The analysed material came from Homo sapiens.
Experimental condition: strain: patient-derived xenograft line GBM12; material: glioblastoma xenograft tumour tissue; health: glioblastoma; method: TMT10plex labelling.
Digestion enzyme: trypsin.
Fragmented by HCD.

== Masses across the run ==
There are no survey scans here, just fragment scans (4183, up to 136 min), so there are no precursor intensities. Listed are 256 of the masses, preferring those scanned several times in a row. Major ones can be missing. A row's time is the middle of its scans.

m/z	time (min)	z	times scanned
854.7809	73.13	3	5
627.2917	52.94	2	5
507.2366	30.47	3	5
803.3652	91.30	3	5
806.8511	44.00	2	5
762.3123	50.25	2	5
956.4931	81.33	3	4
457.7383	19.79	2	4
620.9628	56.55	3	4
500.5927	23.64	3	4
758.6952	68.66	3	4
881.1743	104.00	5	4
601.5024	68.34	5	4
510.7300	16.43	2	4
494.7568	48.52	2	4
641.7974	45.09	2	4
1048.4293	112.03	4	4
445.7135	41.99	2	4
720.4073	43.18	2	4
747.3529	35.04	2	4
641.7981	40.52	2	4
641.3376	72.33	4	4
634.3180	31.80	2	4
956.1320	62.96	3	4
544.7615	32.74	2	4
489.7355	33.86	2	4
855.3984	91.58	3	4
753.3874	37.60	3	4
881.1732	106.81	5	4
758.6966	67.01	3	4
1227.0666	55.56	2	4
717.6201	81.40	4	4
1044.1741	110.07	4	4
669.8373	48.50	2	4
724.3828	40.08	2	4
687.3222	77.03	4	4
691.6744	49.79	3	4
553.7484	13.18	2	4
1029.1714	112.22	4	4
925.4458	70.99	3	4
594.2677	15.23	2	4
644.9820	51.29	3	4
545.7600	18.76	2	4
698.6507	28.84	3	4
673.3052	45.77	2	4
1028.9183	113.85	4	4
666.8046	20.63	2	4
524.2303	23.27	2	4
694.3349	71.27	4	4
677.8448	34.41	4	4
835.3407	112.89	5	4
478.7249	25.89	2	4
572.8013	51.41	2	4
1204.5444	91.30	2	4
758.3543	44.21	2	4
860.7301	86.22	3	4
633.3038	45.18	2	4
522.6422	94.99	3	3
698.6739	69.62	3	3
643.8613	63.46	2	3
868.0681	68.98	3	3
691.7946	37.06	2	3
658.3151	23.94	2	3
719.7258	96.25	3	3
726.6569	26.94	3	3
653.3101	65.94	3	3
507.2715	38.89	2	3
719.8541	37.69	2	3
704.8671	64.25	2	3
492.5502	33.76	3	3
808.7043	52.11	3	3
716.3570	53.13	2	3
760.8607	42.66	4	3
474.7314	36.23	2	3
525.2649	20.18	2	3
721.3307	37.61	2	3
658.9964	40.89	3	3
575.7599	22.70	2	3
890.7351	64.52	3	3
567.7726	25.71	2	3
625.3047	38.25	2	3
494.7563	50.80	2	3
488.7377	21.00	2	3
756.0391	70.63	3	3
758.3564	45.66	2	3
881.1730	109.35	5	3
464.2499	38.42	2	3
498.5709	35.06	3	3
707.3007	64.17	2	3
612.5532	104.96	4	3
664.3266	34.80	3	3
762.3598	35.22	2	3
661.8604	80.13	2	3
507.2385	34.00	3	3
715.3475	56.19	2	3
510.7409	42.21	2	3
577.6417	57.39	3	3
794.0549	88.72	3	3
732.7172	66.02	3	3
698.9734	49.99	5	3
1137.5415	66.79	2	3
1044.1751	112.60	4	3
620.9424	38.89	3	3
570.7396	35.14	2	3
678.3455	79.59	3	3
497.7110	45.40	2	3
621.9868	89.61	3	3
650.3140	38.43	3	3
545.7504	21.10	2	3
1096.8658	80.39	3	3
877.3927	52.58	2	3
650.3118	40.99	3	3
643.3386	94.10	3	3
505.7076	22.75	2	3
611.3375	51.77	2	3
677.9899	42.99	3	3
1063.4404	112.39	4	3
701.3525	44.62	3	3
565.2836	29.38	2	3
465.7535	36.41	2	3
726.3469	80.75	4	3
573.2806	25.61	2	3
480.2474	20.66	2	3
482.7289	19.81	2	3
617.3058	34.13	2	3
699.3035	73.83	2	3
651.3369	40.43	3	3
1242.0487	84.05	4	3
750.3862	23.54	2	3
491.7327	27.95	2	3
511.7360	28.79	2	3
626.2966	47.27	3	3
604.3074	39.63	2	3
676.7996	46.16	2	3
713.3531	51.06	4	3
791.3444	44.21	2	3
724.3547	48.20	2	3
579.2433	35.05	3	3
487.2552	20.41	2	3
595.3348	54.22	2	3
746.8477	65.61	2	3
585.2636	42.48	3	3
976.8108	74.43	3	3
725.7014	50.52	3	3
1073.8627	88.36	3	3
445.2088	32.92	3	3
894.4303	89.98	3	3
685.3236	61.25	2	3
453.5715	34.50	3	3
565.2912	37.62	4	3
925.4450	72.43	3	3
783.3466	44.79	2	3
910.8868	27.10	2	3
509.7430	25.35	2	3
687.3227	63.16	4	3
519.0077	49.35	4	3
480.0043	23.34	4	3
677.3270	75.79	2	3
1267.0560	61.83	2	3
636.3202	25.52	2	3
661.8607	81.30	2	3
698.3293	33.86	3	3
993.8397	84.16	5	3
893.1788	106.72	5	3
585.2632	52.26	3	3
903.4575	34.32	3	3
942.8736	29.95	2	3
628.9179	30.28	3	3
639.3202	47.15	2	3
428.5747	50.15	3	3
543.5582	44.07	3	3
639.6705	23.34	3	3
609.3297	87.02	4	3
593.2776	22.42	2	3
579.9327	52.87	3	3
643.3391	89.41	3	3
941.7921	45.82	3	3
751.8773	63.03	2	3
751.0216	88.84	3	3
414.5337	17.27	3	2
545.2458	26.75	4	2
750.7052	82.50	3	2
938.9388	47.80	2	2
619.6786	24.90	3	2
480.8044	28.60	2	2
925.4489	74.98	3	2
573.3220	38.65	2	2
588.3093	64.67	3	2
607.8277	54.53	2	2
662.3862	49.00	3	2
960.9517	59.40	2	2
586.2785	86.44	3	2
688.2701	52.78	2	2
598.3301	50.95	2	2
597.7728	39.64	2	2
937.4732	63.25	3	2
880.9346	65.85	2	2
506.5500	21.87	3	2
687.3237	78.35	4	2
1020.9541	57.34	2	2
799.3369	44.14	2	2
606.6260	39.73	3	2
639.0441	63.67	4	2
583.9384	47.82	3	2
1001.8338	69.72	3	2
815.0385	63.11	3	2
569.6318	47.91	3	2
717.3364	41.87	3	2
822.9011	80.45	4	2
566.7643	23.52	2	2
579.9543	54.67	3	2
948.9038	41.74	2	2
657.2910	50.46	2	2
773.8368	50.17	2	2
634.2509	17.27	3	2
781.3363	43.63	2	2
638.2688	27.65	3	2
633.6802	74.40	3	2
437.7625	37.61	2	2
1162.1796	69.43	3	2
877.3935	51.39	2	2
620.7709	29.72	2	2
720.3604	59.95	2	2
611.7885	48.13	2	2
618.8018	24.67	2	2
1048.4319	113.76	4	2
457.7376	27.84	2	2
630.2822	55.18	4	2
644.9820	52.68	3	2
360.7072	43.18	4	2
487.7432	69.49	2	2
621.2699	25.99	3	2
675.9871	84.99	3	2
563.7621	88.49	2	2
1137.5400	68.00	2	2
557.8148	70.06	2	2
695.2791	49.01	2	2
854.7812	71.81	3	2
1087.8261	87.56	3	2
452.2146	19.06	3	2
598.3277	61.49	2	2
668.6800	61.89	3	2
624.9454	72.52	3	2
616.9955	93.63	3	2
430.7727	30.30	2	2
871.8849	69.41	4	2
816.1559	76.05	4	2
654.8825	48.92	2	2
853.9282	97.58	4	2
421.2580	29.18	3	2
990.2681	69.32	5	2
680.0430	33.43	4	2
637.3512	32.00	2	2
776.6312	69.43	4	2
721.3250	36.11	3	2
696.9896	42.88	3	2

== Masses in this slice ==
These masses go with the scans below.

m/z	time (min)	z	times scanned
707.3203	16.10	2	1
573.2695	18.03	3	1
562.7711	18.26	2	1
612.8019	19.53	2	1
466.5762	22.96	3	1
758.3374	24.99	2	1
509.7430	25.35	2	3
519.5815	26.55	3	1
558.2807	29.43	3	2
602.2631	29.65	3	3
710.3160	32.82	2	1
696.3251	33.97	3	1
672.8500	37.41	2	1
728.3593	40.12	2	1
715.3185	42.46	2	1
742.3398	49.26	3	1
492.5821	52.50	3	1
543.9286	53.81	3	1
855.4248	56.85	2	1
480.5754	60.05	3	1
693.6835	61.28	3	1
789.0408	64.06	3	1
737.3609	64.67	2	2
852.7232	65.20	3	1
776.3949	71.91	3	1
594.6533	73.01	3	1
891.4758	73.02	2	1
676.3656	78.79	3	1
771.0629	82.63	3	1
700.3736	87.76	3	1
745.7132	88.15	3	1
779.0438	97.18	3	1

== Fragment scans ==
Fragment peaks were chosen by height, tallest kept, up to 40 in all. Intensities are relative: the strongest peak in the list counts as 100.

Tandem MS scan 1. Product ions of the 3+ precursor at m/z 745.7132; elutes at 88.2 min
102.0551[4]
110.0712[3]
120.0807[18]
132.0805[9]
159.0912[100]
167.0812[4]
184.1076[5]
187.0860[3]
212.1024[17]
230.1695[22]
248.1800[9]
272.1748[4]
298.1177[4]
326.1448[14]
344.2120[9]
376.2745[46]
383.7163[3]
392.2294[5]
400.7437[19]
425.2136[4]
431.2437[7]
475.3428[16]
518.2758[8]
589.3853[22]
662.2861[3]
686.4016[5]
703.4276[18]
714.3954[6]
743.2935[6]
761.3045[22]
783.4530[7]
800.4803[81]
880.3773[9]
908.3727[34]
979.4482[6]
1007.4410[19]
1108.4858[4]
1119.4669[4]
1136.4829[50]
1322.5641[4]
Best candidate: [TMT6plex]-NSSY[Phospho]FVEWIPNNVK[TMT6plex]
Probability: 99%
Identified fragments:
376.27 → y1
475.34 → y2
589.39 → y3
703.43 → y4
800.48 → y5
400.74 → y5++
344.21 → b1
431.24 → b2
518.28 → b3
761.30 → b4
908.37 → b5
1007.44 → b6
1136.48 → b7
1322.56 → b8
686.40 → y4-NH3
783.45 → y5-NH3
392.23 → y5-NH3++
743.29 → b4-H2O
880.38 → a5
979.45 → a6
1108.49 → a7
184.11 → internal-PN-CO
212.10 → internal-PN
326.14 → internal-PNN
425.21 → internal-PNNV
102.06 → immonium E
120.08 → immonium F
159.09 → immonium W
230.17 → whole tag

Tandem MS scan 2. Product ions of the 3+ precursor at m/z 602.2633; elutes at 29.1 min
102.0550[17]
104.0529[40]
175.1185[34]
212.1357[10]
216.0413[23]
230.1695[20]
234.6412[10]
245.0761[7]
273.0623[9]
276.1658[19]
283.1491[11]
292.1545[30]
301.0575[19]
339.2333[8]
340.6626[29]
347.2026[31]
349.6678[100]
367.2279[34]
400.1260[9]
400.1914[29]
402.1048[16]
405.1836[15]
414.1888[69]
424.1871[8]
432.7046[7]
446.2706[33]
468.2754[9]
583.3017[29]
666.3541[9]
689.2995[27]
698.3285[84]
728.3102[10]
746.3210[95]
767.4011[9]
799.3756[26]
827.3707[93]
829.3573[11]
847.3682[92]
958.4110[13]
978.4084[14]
Best candidate: [TMT6plex]-HTDDEMTGY[Phospho]VATR
Probability: 99%
Identified fragments:
175.12 → y1
276.17 → y2
347.20 → y3
446.27 → y4
689.30 → y5
746.32 → y6
847.37 → y7
424.19 → y7++
978.41 → y8
367.23 → b1
468.28 → b2
234.64 → b2++
583.30 → b3
292.15 → b3++
698.33 → b4
349.67 → b4++
827.37 → b5
414.19 → b5++
958.41 → b6
728.31 → y6-H2O
829.36 → y7-H2O
283.15 → b3-H2O++
340.66 → b4-H2O++
405.18 → b5-H2O++
339.23 → a1
799.38 → a5
245.08 → internal-DE
273.06 → internal-GY[Phospho]-CO
301.06 → internal-GY[Phospho]
400.13 → internal-GY[Phospho]V
402.10 → internal-TGY[Phospho]
102.06 → immonium E
104.05 → immonium M
216.04 → immonium Y(ph)
230.17 → whole tag

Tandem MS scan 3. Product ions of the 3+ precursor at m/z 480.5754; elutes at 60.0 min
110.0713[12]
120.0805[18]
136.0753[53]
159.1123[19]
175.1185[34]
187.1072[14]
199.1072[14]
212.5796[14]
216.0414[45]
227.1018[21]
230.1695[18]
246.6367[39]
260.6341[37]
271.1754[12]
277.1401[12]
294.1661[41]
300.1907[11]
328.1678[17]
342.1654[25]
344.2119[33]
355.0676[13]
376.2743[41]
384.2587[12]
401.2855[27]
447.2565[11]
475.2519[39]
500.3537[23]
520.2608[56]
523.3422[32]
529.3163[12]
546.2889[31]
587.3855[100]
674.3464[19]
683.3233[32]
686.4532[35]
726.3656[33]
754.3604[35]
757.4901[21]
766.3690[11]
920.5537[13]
Best candidate: [TMT6plex]-NMAQY[Phospho]FK[TMT6plex]
Probability: 99%
Identified fragments:
376.27 → y1
523.34 → y2
766.37 → y3
344.21 → b1
475.25 → b2
546.29 → b3
674.35 → b4
447.26 → a2
120.08 → immonium F
136.08 → immonium Y
216.04 → immonium Y(ph)
230.17 → whole tag

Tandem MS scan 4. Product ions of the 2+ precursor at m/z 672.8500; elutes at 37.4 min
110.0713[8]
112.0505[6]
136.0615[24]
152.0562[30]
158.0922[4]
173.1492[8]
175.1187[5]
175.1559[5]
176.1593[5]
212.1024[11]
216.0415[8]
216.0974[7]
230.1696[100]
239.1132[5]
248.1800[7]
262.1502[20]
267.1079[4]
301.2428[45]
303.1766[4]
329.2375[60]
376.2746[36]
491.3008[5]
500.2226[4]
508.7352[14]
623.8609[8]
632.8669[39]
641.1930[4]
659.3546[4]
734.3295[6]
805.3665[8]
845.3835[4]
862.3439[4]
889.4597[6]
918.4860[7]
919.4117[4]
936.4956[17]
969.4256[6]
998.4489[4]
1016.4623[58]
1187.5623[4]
Best candidate: [TMT6plex]-VPNAY[Phospho]DK[TMT6plex]
Probability: 99%
Identified fragments:
376.27 → y1
491.30 → y2
734.33 → y3
805.37 → y4
919.41 → y5
1016.46 → y6
508.74 → y6++
329.24 → b1
969.43 → b6
998.45 → y6-H2O
500.22 → y6-NH3++
301.24 → a1
623.86 → precursor-H3PO4++
212.10 → internal-PN
641.19 → internal-PNAY[Phospho]D
216.04 → immonium Y(ph)
230.17 → whole tag

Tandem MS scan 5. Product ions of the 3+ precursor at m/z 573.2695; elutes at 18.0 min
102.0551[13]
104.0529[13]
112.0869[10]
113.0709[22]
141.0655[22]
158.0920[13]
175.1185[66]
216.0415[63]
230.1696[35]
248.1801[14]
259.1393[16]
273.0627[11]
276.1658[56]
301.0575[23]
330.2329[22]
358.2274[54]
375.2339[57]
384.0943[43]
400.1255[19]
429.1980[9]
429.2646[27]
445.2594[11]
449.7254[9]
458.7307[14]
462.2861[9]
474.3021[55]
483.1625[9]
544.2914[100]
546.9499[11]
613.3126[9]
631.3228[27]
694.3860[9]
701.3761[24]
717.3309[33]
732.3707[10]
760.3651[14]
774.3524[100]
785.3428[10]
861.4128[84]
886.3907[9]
Best candidate: [TMT6plex]-GASQAGMTGY[Phospho]GRPR
Probability: 85%
Identified fragments:
175.12 → y1
785.34 → y6
886.39 → y7
358.23 → b2
445.26 → b3
701.38 → b6
158.09 → y1-NH3
330.23 → a2
104.05 → immonium M
112.09 → immonium R-NH3
216.04 → immonium Y(ph)
230.17 → whole tag

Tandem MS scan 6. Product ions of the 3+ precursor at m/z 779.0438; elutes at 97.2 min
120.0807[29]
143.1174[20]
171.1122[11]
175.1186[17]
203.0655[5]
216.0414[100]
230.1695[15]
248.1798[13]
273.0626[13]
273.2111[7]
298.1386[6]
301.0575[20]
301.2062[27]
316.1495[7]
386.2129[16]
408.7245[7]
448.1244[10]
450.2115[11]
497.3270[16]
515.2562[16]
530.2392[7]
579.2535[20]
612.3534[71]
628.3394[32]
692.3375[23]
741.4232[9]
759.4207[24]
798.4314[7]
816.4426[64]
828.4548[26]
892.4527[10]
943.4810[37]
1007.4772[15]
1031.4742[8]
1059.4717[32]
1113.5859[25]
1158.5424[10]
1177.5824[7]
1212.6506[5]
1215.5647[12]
Best candidate: [TMT6plex]-APVDFGY[Phospho]VGIDSILEQM[Oxidation]R
Probability: 99%
Identified fragments:
175.12 → y1
450.21 → y3
579.25 → y4
692.34 → y5
892.45 → y7
1007.48 → y8
1177.58 → y10
301.21 → b1
497.33 → b3
612.35 → b4
759.42 → b5
816.44 → b6
1059.47 → b7
1158.54 → b8
1215.56 → b9
386.21 → y3-CH4SO
515.26 → y4-CH4SO
628.34 → y5-CH4SO
741.42 → y6-CH4SO
828.45 → y7-CH4SO
943.48 → y8-CH4SO
1113.59 → y10-CH4SO
1212.65 → y11-CH4SO
798.43 → b6-H2O
273.21 → a1
1031.47 → a7
143.12 → internal-GI-CO
171.11 → internal-GI
203.07 → internal-DS
273.06 → internal-GY[Phospho]-CO
298.14 → internal-IDS-H2O
301.06 → internal-GY[Phospho]
316.15 → internal-IDS
448.12 → internal-FGY[Phospho]
120.08 → immonium F
216.04 → immonium Y(ph)
230.17 → whole tag

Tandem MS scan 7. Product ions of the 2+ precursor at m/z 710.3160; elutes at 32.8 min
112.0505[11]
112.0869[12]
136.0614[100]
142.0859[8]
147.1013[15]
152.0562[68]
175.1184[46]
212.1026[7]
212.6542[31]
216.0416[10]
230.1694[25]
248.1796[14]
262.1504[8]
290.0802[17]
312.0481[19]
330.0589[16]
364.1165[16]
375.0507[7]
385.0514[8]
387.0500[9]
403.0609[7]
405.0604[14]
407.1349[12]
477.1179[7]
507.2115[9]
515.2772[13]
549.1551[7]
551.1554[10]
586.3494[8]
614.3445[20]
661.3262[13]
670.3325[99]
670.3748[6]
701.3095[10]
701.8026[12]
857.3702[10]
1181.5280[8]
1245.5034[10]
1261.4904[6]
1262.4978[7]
Best candidate: [TMT6plex]-GNNVY[Phospho]C[Carbamidomethyl]LDR
Probability: 99%
Identified fragments:
175.12 → y1
515.28 → b3
614.34 → b4
857.37 → b5
1245.50 → b8
586.35 → a4
661.33 → precursor-H3PO4++
701.31 → precursor-H2O++
701.80 → precursor-NH3++
112.09 → immonium R-NH3
216.04 → immonium Y(ph)
230.17 → whole tag

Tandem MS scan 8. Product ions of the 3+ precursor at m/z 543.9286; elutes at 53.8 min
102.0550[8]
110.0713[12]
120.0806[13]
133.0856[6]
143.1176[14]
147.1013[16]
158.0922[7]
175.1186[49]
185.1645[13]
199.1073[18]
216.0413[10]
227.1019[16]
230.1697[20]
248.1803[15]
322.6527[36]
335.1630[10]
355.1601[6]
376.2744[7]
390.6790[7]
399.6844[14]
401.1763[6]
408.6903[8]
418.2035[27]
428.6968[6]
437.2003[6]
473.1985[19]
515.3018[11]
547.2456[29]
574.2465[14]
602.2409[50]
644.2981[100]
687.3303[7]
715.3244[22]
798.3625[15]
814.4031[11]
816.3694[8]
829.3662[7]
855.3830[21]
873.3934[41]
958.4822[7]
Best candidate: [TMT6plex]-Y[Phospho]ELTGLPEQDR
Probability: 99%
Identified fragments:
175.12 → y1
418.20 → y3
547.25 → y4
644.30 → y5
322.65 → y5++
814.40 → y7
473.20 → b1
602.24 → b2
715.32 → b3
816.37 → b4
873.39 → b5
158.09 → y1-NH3
401.18 → y3-NH3
798.36 → b4-H2O
855.38 → b5-H2O
574.25 → a2
687.33 → a3
199.11 → internal-PE-CO
227.10 → internal-PE
355.16 → internal-PEQ
102.06 → immonium E
216.04 → immonium Y(ph)
230.17 → whole tag

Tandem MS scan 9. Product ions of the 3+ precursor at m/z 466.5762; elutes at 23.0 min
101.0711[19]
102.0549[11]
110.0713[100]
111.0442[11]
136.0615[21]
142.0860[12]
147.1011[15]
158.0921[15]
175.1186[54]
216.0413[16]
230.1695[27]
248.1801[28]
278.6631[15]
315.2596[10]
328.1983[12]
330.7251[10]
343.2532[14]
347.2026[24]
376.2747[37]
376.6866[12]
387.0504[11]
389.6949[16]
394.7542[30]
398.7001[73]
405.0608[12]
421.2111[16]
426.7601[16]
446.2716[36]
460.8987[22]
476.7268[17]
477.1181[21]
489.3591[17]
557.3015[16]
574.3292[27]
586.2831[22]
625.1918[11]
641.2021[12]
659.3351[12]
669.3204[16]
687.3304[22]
Best candidate: [TMT6plex]-LY[Phospho]THQVATR
Probability: 99%
Identified fragments:
175.12 → y1
347.20 → y3
446.27 → y4
574.33 → y5
343.25 → b1
586.28 → b2
687.33 → b3
476.73 → b5++
158.09 → y1-NH3
557.30 → y5-NH3
278.66 → y5-H2O++
669.32 → b3-H2O
315.26 → a1
659.34 → a3
460.90 → precursor-NH3+++
101.07 → immonium Q
110.07 → immonium H
216.04 → immonium Y(ph)
230.17 → whole tag

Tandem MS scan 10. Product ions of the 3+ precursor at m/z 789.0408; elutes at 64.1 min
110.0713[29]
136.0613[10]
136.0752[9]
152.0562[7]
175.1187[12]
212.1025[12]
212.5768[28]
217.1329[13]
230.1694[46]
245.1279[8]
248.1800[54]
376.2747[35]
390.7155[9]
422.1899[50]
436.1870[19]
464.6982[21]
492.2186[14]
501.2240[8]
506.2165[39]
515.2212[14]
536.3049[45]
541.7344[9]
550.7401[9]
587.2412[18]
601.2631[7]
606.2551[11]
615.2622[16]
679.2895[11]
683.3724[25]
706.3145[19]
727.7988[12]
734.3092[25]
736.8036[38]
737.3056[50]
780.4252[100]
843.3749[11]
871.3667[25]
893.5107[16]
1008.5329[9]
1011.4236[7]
Best candidate: [TMT6plex]-Y[Phospho]NFHGTAEQDLPFC[Carbamidomethyl]K[TMT6plex]
Probability: 99%
Identified fragments:
376.27 → y1
536.30 → y2
683.37 → y3
780.43 → y4
390.72 → y4++
893.51 → y5
1008.53 → y6
587.24 → b2
734.31 → b3
871.37 → b4
436.19 → b4++
464.70 → b5++
515.22 → b6++
550.74 → b7++
615.26 → b8++
679.29 → b9++
736.80 → b10++
1011.42 → b6-H2O
506.22 → b6-H2O++
541.73 → b7-H2O++
606.26 → b8-H2O++
727.80 → b10-H2O++
706.31 → a3
843.37 → a4
217.13 → internal-PF-CO
245.13 → internal-PF
110.07 → immonium H
136.08 → immonium Y
230.17 → whole tag
737.31 → b10++ isotope

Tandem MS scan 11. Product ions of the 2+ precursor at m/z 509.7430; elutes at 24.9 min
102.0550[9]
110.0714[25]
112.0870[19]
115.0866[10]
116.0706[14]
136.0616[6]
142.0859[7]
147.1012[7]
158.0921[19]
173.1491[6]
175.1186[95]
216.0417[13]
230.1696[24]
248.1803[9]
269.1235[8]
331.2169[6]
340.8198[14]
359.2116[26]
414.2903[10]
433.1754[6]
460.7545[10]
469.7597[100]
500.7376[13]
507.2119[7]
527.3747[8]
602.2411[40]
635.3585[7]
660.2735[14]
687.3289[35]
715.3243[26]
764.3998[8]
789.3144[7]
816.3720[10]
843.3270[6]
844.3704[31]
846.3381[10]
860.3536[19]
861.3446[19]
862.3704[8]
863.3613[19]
Best candidate: no reliable match

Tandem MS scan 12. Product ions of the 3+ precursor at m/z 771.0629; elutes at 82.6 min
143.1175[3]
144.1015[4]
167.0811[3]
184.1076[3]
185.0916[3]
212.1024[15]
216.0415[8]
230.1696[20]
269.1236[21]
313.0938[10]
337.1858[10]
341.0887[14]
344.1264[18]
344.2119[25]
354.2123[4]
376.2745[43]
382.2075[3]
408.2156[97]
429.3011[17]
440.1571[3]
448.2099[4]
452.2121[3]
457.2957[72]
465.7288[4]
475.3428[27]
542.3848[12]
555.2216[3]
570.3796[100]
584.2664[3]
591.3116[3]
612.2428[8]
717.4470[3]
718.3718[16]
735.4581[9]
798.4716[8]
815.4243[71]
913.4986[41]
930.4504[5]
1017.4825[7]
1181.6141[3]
Best candidate: [TMT6plex]-NLIPMDPNGLSDPY[Phospho]VK[TMT6plex]
Probability: 99%
Identified fragments:
376.27 → y1
475.34 → y2
718.37 → y3
815.42 → y4
408.22 → y4++
930.45 → y5
465.73 → y5++
1017.48 → y6
344.21 → b1
457.30 → b2
570.38 → b3
798.47 → b5
913.50 → b6
1181.61 → b9
429.30 → a2
542.38 → a3
184.11 → internal-PN-CO
212.10 → internal-PN
269.12 → internal-PNG
313.09 → internal-PY[Phospho]-CO
341.09 → internal-PY[Phospho]
344.13 → internal-PMD
382.21 → internal-PNGL
440.16 → internal-PY[Phospho]V
555.22 → internal-PMDPN
584.27 → internal-PNGLSD
612.24 → internal-PMDPNG
216.04 → immonium Y(ph)
230.17 → whole tag

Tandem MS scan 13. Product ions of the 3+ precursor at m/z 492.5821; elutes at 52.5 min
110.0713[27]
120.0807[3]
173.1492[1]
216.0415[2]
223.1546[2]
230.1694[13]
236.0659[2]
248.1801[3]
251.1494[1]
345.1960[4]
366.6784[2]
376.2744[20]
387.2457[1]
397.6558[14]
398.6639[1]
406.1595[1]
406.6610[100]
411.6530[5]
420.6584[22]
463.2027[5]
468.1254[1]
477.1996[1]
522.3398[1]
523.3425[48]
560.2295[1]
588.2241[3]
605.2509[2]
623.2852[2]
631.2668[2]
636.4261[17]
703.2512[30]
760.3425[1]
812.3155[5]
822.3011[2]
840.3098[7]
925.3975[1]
Best candidate: [TMT6plex]-DY[Phospho]DHLFK[TMT6plex]
Probability: 99%
Identified fragments:
376.27 → y1
523.34 → y2
636.43 → y3
387.25 → y4++
345.20 → b1
588.22 → b2
703.25 → b3
840.31 → b4
420.66 → b4++
477.20 → b5++
822.30 → b4-H2O
411.65 → b4-H2O++
560.23 → a2
812.32 → a4
223.15 → internal-HL-CO
251.15 → internal-HL
110.07 → immonium H
120.08 → immonium F
216.04 → immonium Y(ph)
230.17 → whole tag

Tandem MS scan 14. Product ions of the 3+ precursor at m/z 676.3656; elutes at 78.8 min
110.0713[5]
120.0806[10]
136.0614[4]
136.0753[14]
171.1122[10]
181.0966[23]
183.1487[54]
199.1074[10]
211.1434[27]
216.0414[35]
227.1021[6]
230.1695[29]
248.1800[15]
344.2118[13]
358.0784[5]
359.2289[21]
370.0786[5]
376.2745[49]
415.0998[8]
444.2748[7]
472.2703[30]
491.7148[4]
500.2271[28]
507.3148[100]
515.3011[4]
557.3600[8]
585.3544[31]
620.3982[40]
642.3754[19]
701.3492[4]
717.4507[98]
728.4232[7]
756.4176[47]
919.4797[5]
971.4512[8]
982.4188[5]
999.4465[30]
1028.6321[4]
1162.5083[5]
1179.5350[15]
Best candidate: [TMT6plex]-NQLGNY[Phospho]PTLPLMK[TMT6plex]
Probability: 99%
Identified fragments:
376.27 → y1
507.31 → y2
620.40 → y3
717.45 → y4
359.23 → y4++
1028.63 → y7
344.21 → b1
472.27 → b2
585.35 → b3
642.38 → b4
756.42 → b5
999.45 → b6
982.42 → b6-NH3
1179.54 → b8-H2O
444.27 → a2
557.36 → a3
728.42 → a5
971.45 → a6
171.11 → internal-LG
181.10 → internal-PT-H2O
183.15 → internal-LP-CO
199.11 → internal-PT
211.14 → internal-LP
358.08 → internal-NY[Phospho]
415.10 → internal-GNY[Phospho]
136.08 → immonium Y
216.04 → immonium Y(ph)
230.17 → whole tag

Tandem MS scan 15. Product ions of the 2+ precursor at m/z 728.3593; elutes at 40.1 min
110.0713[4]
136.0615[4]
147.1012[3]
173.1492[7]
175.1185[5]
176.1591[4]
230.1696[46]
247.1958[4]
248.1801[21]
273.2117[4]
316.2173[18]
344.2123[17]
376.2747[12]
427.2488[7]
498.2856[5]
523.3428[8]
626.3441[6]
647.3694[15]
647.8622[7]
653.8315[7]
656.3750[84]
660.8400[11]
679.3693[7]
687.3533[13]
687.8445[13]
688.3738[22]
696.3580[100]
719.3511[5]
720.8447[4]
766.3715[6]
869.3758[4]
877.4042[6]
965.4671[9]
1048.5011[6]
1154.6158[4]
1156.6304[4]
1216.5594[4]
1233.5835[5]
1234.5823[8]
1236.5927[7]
Against scan 3, this peptide measures about 16.00 Da heavier. The peaks in common include that scan's b1, y1, y2 and y3.
Best candidate: [TMT6plex]-NM[Oxidation]AQY[Phospho]FK[TMT6plex]
Probability: 99%
Identified fragments:
376.27 → y1
523.34 → y2
766.37 → y3
965.47 → y5
344.21 → b1
877.40 → y4-NH3
1048.50 → y6-CH4SO
427.25 → b2-CH4SO
498.29 → b3-CH4SO
626.34 → b4-CH4SO
869.38 → b5-CH4SO
316.22 → a1
679.37 → precursor-H3PO4++
696.36 → precursor-CH4SO++
719.35 → precursor-H2O++
230.17 → whole tag

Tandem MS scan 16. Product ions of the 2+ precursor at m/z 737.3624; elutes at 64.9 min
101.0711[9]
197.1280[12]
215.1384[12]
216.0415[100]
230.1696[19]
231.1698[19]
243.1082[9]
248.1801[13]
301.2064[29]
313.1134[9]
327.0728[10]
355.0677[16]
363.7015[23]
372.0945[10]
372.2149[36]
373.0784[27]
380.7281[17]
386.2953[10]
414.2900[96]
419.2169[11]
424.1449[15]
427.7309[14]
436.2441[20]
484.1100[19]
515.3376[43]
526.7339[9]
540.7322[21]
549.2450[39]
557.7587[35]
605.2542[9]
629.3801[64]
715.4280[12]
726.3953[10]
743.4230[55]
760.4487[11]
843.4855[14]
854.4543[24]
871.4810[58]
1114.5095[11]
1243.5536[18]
Best candidate: [TMT6plex]-AITNNQY[Phospho]EIV
Probability: 99%
Identified fragments:
231.17 → y2
301.21 → b1
414.29 → b2
515.34 → b3
629.38 → b4
743.42 → b5
871.48 → b6
1114.51 → b7
1243.55 → b8
726.40 → b5-NH3
854.45 → b6-NH3
386.30 → a2
715.43 → a5
843.49 → a6
197.13 → internal-IT-H2O
215.14 → internal-IT
243.11 → internal-NQ
355.07 → internal-Y[Phospho]E-H2O
372.09 → internal-QY[Phospho]
373.08 → internal-Y[Phospho]E
101.07 → immonium Q
216.04 → immonium Y(ph)
230.17 → whole tag

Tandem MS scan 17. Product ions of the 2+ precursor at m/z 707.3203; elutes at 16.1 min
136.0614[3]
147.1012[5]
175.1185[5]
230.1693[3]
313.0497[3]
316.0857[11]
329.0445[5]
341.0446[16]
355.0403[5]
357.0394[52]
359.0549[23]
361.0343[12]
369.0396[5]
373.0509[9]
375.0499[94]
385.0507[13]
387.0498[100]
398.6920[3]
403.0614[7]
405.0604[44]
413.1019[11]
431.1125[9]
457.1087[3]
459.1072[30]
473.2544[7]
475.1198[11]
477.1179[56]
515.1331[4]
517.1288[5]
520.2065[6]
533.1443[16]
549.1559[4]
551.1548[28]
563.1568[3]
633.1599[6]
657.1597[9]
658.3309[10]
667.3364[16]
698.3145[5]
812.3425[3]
Best candidate: [TMT6plex]-QDEHGY[Phospho]ISR
Probability: 90%
Identified fragments:
175.12 → y1
812.34 → y6
473.25 → b2
398.69 → b5++
520.21 → b6++
658.33 → precursor-H3PO4++
698.31 → precursor-H2O++
230.17 → whole tag

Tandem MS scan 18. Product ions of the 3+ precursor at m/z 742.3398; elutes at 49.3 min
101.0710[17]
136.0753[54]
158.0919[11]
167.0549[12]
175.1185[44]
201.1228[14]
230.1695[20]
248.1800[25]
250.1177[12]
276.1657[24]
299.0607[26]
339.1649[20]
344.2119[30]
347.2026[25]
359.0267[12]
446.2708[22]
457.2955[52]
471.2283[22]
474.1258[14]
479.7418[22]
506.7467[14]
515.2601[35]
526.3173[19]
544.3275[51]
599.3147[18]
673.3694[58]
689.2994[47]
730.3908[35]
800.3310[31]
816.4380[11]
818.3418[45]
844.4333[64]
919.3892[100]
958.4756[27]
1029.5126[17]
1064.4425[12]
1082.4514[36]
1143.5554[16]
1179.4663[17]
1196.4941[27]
Best candidate: [TMT6plex]-NLSEGNNANYTEY[Phospho]VATR
Probability: 99%
Identified fragments:
175.12 → y1
276.17 → y2
347.20 → y3
446.27 → y4
689.30 → y5
818.34 → y6
919.39 → y7
1082.45 → y8
1196.49 → y9
344.21 → b1
457.30 → b2
544.33 → b3
673.37 → b4
730.39 → b5
844.43 → b6
958.48 → b7
1029.51 → b8
1143.56 → b9
158.09 → y1-NH3
800.33 → y6-H2O
1064.44 → y8-H2O
1179.47 → y9-NH3
526.32 → b3-H2O
816.44 → a6
201.12 → internal-LS
474.13 → internal-TEY[Phospho]
136.08 → immonium Y
230.17 → whole tag

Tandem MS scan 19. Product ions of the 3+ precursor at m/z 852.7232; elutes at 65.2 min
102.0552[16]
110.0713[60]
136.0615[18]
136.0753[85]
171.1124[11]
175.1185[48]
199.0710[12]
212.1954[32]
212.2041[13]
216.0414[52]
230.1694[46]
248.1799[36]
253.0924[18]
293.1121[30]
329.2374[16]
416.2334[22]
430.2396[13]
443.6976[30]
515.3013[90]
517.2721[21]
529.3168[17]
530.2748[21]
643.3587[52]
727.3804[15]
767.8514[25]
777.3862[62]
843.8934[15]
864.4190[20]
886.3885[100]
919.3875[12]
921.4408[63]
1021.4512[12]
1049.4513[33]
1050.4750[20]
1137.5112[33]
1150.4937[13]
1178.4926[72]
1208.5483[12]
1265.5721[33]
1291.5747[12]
Best candidate: [TMT6plex]-GENLY[Phospho]YEIGASEGSPYSGPTR
Probability: 99%
Identified fragments:
175.12 → y1
430.24 → y4
517.27 → y5
777.39 → y7
864.42 → y8
921.44 → y9
1050.48 → y10
1137.51 → y11
1208.55 → y12
1265.57 → y13
416.23 → b2
530.27 → b3
643.36 → b4
886.39 → b5
1049.45 → b6
1178.49 → b7
1291.57 → b8
1021.45 → a6
1150.49 → a7
171.11 → internal-IG
293.11 → internal-YE
102.06 → immonium E
136.08 → immonium Y
216.04 → immonium Y(ph)
230.17 → whole tag

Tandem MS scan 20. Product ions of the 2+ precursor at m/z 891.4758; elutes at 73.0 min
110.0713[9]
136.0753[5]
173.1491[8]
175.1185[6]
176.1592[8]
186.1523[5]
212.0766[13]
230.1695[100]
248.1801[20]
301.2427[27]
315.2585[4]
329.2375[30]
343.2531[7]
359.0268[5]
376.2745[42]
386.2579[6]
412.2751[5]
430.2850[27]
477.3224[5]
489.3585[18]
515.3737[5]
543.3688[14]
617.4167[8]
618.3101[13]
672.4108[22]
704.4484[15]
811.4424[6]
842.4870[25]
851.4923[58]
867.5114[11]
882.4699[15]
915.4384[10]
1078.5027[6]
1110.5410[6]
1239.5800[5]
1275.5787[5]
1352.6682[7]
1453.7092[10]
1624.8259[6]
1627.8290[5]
Best candidate: [TMT6plex]-VTIEY[Phospho]YSQLK[TMT6plex]
Probability: 99%
Identified fragments:
376.27 → y1
489.36 → y2
617.42 → y3
704.45 → y4
867.51 → y5
1110.54 → y6
1239.58 → y7
1352.67 → y8
1453.71 → y9
329.24 → b1
430.29 → b2
543.37 → b3
672.41 → b4
915.44 → b5
1078.50 → b6
412.28 → b2-H2O
1275.58 → b8-H2O
301.24 → a1
515.37 → a3
842.49 → precursor-H3PO4++
882.47 → precursor-H2O++
136.08 → immonium Y
230.17 → whole tag

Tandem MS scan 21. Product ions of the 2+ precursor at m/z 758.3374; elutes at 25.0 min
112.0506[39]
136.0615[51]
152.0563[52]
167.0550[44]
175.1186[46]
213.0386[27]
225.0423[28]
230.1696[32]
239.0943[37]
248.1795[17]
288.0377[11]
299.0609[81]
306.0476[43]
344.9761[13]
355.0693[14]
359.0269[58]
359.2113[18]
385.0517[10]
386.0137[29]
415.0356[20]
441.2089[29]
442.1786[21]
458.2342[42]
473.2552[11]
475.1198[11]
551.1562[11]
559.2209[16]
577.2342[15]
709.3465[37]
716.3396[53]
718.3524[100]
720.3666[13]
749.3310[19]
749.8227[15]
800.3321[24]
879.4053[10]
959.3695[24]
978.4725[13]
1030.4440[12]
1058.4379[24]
Best candidate: [TMT6plex]-ENQDY[Phospho]VPGER
Probability: 99%
Identified fragments:
175.12 → y1
458.23 → y4
800.33 → y6
359.21 → b1
473.26 → b2
716.34 → b4
959.37 → b5
1058.44 → b6
441.21 → y4-NH3
1030.44 → a6
709.35 → precursor-H3PO4++
749.33 → precursor-H2O++
749.82 → precursor-NH3++
230.17 → whole tag

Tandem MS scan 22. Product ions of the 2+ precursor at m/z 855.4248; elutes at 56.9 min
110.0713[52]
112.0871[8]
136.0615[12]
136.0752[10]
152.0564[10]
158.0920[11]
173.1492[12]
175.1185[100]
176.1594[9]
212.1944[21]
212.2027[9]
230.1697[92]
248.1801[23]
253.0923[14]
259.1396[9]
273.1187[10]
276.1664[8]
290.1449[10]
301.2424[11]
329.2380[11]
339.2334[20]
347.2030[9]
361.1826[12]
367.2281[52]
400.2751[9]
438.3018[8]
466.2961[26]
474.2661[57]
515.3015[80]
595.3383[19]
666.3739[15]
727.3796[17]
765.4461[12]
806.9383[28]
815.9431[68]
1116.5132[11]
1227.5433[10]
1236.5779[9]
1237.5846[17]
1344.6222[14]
Best candidate: [TMT6plex]-HVEAVY[Phospho]IDIADR
Probability: 99%
Identified fragments:
175.12 → y1
290.14 → y2
361.18 → y3
474.27 → y4
367.23 → b1
466.30 → b2
595.34 → b3
666.37 → b4
765.45 → b5
1236.58 → b8
158.09 → y1-NH3
273.12 → y2-NH3
339.23 → a1
438.30 → a2
110.07 → immonium H
112.09 → immonium R-NH3
136.08 → immonium Y
230.17 → whole tag

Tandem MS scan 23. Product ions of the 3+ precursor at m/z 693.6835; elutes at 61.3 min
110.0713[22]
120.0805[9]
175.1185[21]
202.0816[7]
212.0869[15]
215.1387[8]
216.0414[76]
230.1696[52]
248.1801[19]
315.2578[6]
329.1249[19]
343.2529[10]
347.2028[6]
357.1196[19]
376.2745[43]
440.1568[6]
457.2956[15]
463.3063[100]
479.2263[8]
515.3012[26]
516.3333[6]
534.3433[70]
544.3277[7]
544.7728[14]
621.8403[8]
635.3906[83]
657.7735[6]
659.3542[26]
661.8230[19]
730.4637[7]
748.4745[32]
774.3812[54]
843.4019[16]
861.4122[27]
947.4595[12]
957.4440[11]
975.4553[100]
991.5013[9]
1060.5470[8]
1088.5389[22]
Best candidate: [TMT6plex]-INSDDSNLY[Phospho]LTASK[TMT6plex]
Probability: 99%
Identified fragments:
376.27 → y1
463.31 → y2
534.34 → y3
635.39 → y4
748.47 → y5
991.50 → y6
343.25 → b1
457.30 → b2
544.33 → b3
659.35 → b4
774.38 → b5
861.41 → b6
975.46 → b7
1088.54 → b8
730.46 → y5-H2O
843.40 → b6-H2O
957.44 → b7-H2O
315.26 → a1
516.33 → a3
947.46 → a7
1060.55 → a8
202.08 → internal-NS
215.14 → internal-LT
329.12 → internal-LY[Phospho]-CO
357.12 → internal-LY[Phospho]
216.04 → immonium Y(ph)
230.17 → whole tag

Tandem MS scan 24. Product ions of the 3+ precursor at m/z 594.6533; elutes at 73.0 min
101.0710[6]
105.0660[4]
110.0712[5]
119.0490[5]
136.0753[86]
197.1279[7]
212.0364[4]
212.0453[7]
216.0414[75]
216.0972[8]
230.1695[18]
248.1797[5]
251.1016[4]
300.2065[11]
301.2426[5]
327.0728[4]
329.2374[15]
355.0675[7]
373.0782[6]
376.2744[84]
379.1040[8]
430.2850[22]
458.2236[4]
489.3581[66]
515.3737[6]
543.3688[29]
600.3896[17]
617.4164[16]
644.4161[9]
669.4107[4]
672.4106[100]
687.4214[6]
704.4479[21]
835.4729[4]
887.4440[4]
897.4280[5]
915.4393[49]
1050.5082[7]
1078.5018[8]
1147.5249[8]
Same neutral mass as scan 20, in a different charge state and at about the same time. Recurring here: that scan's b3, b4, b5, b6, y1, y2, y3 and y4.
Best candidate: [TMT6plex]-VTIEY[Phospho]YSQLK[TMT6plex]
Probability: 98%
Identified fragments:
376.27 → y1
489.36 → y2
617.42 → y3
704.45 → y4
329.24 → b1
430.29 → b2
543.37 → b3
672.41 → b4
915.44 → b5
1078.50 → b6
600.39 → y3-NH3
687.42 → y4-NH3
897.43 → b5-H2O
1147.52 → b7-H2O
301.24 → a1
515.37 → a3
644.42 → a4
887.44 → a5
1050.51 → a6
216.10 → internal-SQ
251.10 → internal-YS
355.07 → internal-EY[Phospho]-H2O
373.08 → internal-EY[Phospho]
101.07 → immonium Q
136.08 → immonium Y
216.04 → immonium Y(ph)
230.17 → whole tag

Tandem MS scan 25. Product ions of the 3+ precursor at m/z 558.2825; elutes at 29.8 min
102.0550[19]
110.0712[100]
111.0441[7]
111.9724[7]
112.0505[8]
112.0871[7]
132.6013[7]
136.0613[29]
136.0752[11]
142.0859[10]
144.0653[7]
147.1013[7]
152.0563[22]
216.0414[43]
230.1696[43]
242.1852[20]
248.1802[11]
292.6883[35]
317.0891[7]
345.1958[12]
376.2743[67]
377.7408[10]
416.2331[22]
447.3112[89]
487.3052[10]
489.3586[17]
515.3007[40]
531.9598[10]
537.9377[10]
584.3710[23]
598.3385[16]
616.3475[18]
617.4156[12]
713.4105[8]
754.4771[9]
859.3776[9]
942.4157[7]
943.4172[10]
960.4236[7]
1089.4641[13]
Best candidate: [TMT6plex]-DAVTY[Phospho]TEHAK[TMT6plex]
Probability: 99%
Identified fragments:
376.27 → y1
447.31 → y2
584.37 → y3
292.69 → y3++
713.41 → y4
345.20 → b1
416.23 → b2
515.30 → b3
616.35 → b4
859.38 → b5
960.42 → b6
1089.46 → b7
598.34 → b4-H2O
942.42 → b6-H2O
487.31 → a3
102.06 → immonium E
110.07 → immonium H
136.08 → immonium Y
216.04 → immonium Y(ph)
230.17 → whole tag

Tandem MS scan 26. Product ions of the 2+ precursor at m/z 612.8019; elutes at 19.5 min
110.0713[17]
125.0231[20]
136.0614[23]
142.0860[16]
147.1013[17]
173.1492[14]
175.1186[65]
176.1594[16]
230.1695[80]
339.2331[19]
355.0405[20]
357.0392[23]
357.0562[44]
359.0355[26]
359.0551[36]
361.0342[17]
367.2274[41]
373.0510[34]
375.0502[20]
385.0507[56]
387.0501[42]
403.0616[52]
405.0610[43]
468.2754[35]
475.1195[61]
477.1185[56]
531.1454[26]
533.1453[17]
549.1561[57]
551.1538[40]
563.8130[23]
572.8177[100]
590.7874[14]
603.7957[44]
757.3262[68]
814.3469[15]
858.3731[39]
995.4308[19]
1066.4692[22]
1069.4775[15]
Best candidate: [TMT6plex]-HTPLY[Phospho]ER
Probability: 95%
Identified fragments:
175.12 → y1
757.33 → y5
858.37 → y6
367.23 → b1
468.28 → b2
339.23 → a1
563.81 → precursor-H3PO4++
603.80 → precursor-H2O++
110.07 → immonium H
230.17 → whole tag

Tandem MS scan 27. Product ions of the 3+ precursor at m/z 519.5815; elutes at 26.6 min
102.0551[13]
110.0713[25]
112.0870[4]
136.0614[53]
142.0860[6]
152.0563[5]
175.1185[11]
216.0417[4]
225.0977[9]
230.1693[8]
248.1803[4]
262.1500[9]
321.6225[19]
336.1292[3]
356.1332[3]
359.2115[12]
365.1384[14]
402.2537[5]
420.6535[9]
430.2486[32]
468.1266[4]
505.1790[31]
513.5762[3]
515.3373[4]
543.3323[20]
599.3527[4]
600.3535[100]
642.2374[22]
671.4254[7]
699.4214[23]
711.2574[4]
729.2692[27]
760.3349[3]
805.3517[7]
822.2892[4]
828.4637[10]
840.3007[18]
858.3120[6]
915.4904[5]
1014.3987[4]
Best candidate: [TMT6plex]-EALGVESHY[Phospho]SR
Probability: 99%
Identified fragments:
175.12 → y1
262.15 → y2
505.18 → y3
642.24 → y4
321.62 → y4++
729.27 → y5
365.14 → y5++
858.31 → y6
1014.40 → y8
359.21 → b1
430.25 → b2
543.33 → b3
600.35 → b4
699.42 → b5
828.46 → b6
915.49 → b7
711.26 → y5-H2O
356.13 → y5-H2O++
840.30 → y6-H2O
420.65 → y6-H2O++
402.25 → a2
515.34 → a3
671.43 → a5
513.58 → precursor-H2O+++
225.10 → internal-SH
468.13 → internal-SHY[Phospho]
102.06 → immonium E
110.07 → immonium H
112.09 → immonium R-NH3
216.04 → immonium Y(ph)
230.17 → whole tag

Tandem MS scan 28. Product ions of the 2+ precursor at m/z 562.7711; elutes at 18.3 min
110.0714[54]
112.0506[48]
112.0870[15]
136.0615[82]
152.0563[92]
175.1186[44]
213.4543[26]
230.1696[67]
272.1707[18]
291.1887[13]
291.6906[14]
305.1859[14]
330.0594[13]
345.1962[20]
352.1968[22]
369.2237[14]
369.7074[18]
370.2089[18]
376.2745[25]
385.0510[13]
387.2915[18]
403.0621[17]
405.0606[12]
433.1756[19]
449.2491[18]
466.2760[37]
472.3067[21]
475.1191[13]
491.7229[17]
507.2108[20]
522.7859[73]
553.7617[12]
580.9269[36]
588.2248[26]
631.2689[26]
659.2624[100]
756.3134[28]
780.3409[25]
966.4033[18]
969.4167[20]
Best candidate: [TMT6plex]-DY[Phospho]APPPR
Probability: 99%
Identified fragments:
175.12 → y1
272.17 → y2
369.22 → y3
466.28 → y4
780.34 → y6
345.20 → b1
588.22 → b2
659.26 → b3
756.31 → b4
352.20 → y3-NH3
449.25 → y4-NH3
631.27 → a3
553.76 → precursor-H2O++
112.09 → immonium R-NH3
230.17 → whole tag

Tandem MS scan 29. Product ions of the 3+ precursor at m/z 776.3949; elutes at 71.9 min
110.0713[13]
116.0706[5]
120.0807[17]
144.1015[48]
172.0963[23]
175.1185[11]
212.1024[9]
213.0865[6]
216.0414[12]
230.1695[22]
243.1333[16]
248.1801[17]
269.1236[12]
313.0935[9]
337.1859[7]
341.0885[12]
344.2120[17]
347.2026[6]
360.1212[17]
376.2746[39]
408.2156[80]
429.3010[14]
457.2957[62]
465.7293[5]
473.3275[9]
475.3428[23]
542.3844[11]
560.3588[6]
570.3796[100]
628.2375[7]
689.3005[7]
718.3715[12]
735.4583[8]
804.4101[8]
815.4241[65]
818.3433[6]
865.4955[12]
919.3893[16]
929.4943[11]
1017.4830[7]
Compared with scan 12, the neutral mass is about 16.00 Da heavier. Recurring here: scan 12's b3, y1, y2, y3, y4, y4++, y5++ and y6. Moved by the same mass: scan 12's b6 to 929.49.
Best candidate: [TMT6plex]-NLIPM[Oxidation]DPNGLSDPY[Phospho]VK[TMT6plex]
Probability: 99%
Identified fragments:
376.27 → y1
475.34 → y2
718.37 → y3
815.42 → y4
408.22 → y4++
465.73 → y5++
1017.48 → y6
344.21 → b1
457.30 → b2
570.38 → b3
929.49 → b6
865.50 → b6-CH4SO
429.30 → a2
542.38 → a3
212.10 → internal-PN
213.09 → internal-DP
269.12 → internal-PNG
313.09 → internal-PY[Phospho]-CO
341.09 → internal-PY[Phospho]
360.12 → internal-PM[Oxidation]D
628.24 → internal-PM[Oxidation]DPNG
216.04 → immonium Y(ph)
230.17 → whole tag

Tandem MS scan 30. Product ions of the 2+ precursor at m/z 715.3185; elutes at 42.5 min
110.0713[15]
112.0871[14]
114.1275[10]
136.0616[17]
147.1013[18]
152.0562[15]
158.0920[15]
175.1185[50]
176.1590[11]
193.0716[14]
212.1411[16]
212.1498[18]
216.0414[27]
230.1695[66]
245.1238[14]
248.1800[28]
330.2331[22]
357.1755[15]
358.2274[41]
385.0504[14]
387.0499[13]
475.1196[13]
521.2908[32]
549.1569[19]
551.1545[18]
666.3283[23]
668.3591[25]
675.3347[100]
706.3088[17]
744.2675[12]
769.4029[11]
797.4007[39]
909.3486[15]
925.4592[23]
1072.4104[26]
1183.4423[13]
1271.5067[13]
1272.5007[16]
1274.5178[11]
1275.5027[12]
Best candidate: [TMT6plex]-QYFEQY[Phospho]SR
Probability: 99%
Identified fragments:
175.12 → y1
909.35 → y6
1072.41 → y7
358.23 → b1
521.29 → b2
668.36 → b3
797.40 → b4
925.46 → b5
158.09 → y1-NH3
245.12 → y2-NH3
744.27 → y5-H2O
330.23 → a1
769.40 → a4
666.33 → precursor-H3PO4++
706.31 → precursor-H2O++
112.09 → immonium R-NH3
216.04 → immonium Y(ph)
230.17 → whole tag

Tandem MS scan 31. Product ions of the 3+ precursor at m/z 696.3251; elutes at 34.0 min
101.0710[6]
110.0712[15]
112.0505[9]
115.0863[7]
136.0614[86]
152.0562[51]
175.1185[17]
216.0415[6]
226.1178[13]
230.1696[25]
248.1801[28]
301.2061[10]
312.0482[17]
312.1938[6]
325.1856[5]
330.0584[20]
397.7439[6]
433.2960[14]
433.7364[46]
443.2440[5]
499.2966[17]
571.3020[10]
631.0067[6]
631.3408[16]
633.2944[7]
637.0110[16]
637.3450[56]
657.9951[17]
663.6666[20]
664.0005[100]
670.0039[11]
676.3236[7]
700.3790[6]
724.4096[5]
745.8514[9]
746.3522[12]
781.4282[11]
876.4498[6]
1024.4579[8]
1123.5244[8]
Best candidate: [TMT6plex]-APS[Phospho]RQDVY[Phospho]GPQPQVR
Probability: 99%
Identified fragments:
175.12 → y1
499.30 → y4
724.41 → y6
781.43 → y7
1024.46 → y8
1123.52 → y9
301.21 → b1
312.19 → b4-H3PO4++
433.74 → b6-H3PO4++
633.29 → b9-H3PO4++
745.85 → b11-H3PO4++
663.67 → precursor-H3PO4+++
325.19 → internal-PQV
101.07 → immonium Q
216.04 → immonium Y(ph)
230.17 → whole tag
746.35 → b11-H3PO4++ isotope

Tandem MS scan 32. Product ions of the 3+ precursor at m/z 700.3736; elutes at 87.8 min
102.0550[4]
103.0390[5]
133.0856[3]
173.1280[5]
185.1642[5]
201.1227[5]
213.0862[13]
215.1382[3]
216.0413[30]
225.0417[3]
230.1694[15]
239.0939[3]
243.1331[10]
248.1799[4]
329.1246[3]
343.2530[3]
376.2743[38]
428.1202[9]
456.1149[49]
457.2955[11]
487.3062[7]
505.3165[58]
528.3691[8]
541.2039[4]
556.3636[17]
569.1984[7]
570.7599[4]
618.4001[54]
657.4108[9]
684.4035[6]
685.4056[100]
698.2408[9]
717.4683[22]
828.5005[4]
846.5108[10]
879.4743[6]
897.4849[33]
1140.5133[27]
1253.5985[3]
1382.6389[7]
Best candidate: [TMT6plex]-LNVEPDY[Phospho]LEVLEK[TMT6plex]
Probability: 99%
Identified fragments:
376.27 → y1
505.32 → y2
618.40 → y3
717.47 → y4
846.51 → y5
343.25 → b1
457.30 → b2
556.36 → b3
685.41 → b4
897.48 → b6
1140.51 → b7
1253.60 → b8
1382.64 → b9
487.31 → y2-H2O
828.50 → y5-H2O
879.47 → b6-H2O
528.37 → a3
657.41 → a4
213.09 → internal-PD
215.14 → internal-LE-CO
243.13 → internal-LE
456.11 → internal-PDY[Phospho]
569.20 → internal-PDY[Phospho]L
698.24 → internal-PDY[Phospho]LE
102.06 → immonium E
216.04 → immonium Y(ph)
230.17 → whole tag

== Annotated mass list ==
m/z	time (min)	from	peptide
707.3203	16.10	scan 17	[TMT6plex]-QDEHGY[Phospho]ISR
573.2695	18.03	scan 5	[TMT6plex]-GASQAGMTGY[Phospho]GRPR
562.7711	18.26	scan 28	[TMT6plex]-DY[Phospho]APPPR
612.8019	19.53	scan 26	[TMT6plex]-HTPLY[Phospho]ER
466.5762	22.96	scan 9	[TMT6plex]-LY[Phospho]THQVATR
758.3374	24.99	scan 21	[TMT6plex]-ENQDY[Phospho]VPGER
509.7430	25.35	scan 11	unknown
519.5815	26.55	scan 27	[TMT6plex]-EALGVESHY[Phospho]SR
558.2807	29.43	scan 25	[TMT6plex]-DAVTY[Phospho]TEHAK[TMT6plex]
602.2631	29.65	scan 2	[TMT6plex]-HTDDEMTGY[Phospho]VATR
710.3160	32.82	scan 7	[TMT6plex]-GNNVY[Phospho]C[Carbamidomethyl]LDR
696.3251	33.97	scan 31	[TMT6plex]-APS[Phospho]RQDVY[Phospho]GPQPQVR
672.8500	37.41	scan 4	[TMT6plex]-VPNAY[Phospho]DK[TMT6plex]
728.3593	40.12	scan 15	[TMT6plex]-NM[Oxidation]AQY[Phospho]FK[TMT6plex]
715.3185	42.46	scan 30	[TMT6plex]-QYFEQY[Phospho]SR
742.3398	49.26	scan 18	[TMT6plex]-NLSEGNNANYTEY[Phospho]VATR
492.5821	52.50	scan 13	[TMT6plex]-DY[Phospho]DHLFK[TMT6plex]
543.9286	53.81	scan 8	[TMT6plex]-Y[Phospho]ELTGLPEQDR
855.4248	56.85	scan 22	[TMT6plex]-HVEAVY[Phospho]IDIADR
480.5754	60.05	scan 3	[TMT6plex]-NMAQY[Phospho]FK[TMT6plex]
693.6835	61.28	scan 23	[TMT6plex]-INSDDSNLY[Phospho]LTASK[TMT6plex]
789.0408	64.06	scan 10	[TMT6plex]-Y[Phospho]NFHGTAEQDLPFC[Carbamidomethyl]K[TMT6plex]
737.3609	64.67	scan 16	[TMT6plex]-AITNNQY[Phospho]EIV
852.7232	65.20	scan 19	[TMT6plex]-GENLY[Phospho]YEIGASEGSPYSGPTR
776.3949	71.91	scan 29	[TMT6plex]-NLIPM[Oxidation]DPNGLSDPY[Phospho]VK[TMT6plex]
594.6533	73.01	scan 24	[TMT6plex]-VTIEY[Phospho]YSQLK[TMT6plex]
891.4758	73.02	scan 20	[TMT6plex]-VTIEY[Phospho]YSQLK[TMT6plex]
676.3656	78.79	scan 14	[TMT6plex]-NQLGNY[Phospho]PTLPLMK[TMT6plex]
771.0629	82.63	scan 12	[TMT6plex]-NLIPMDPNGLSDPY[Phospho]VK[TMT6plex]
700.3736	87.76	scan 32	[TMT6plex]-LNVEPDY[Phospho]LEVLEK[TMT6plex]
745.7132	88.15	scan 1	[TMT6plex]-NSSY[Phospho]FVEWIPNNVK[TMT6plex]
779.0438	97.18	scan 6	[TMT6plex]-APVDFGY[Phospho]VGIDSILEQM[Oxidation]R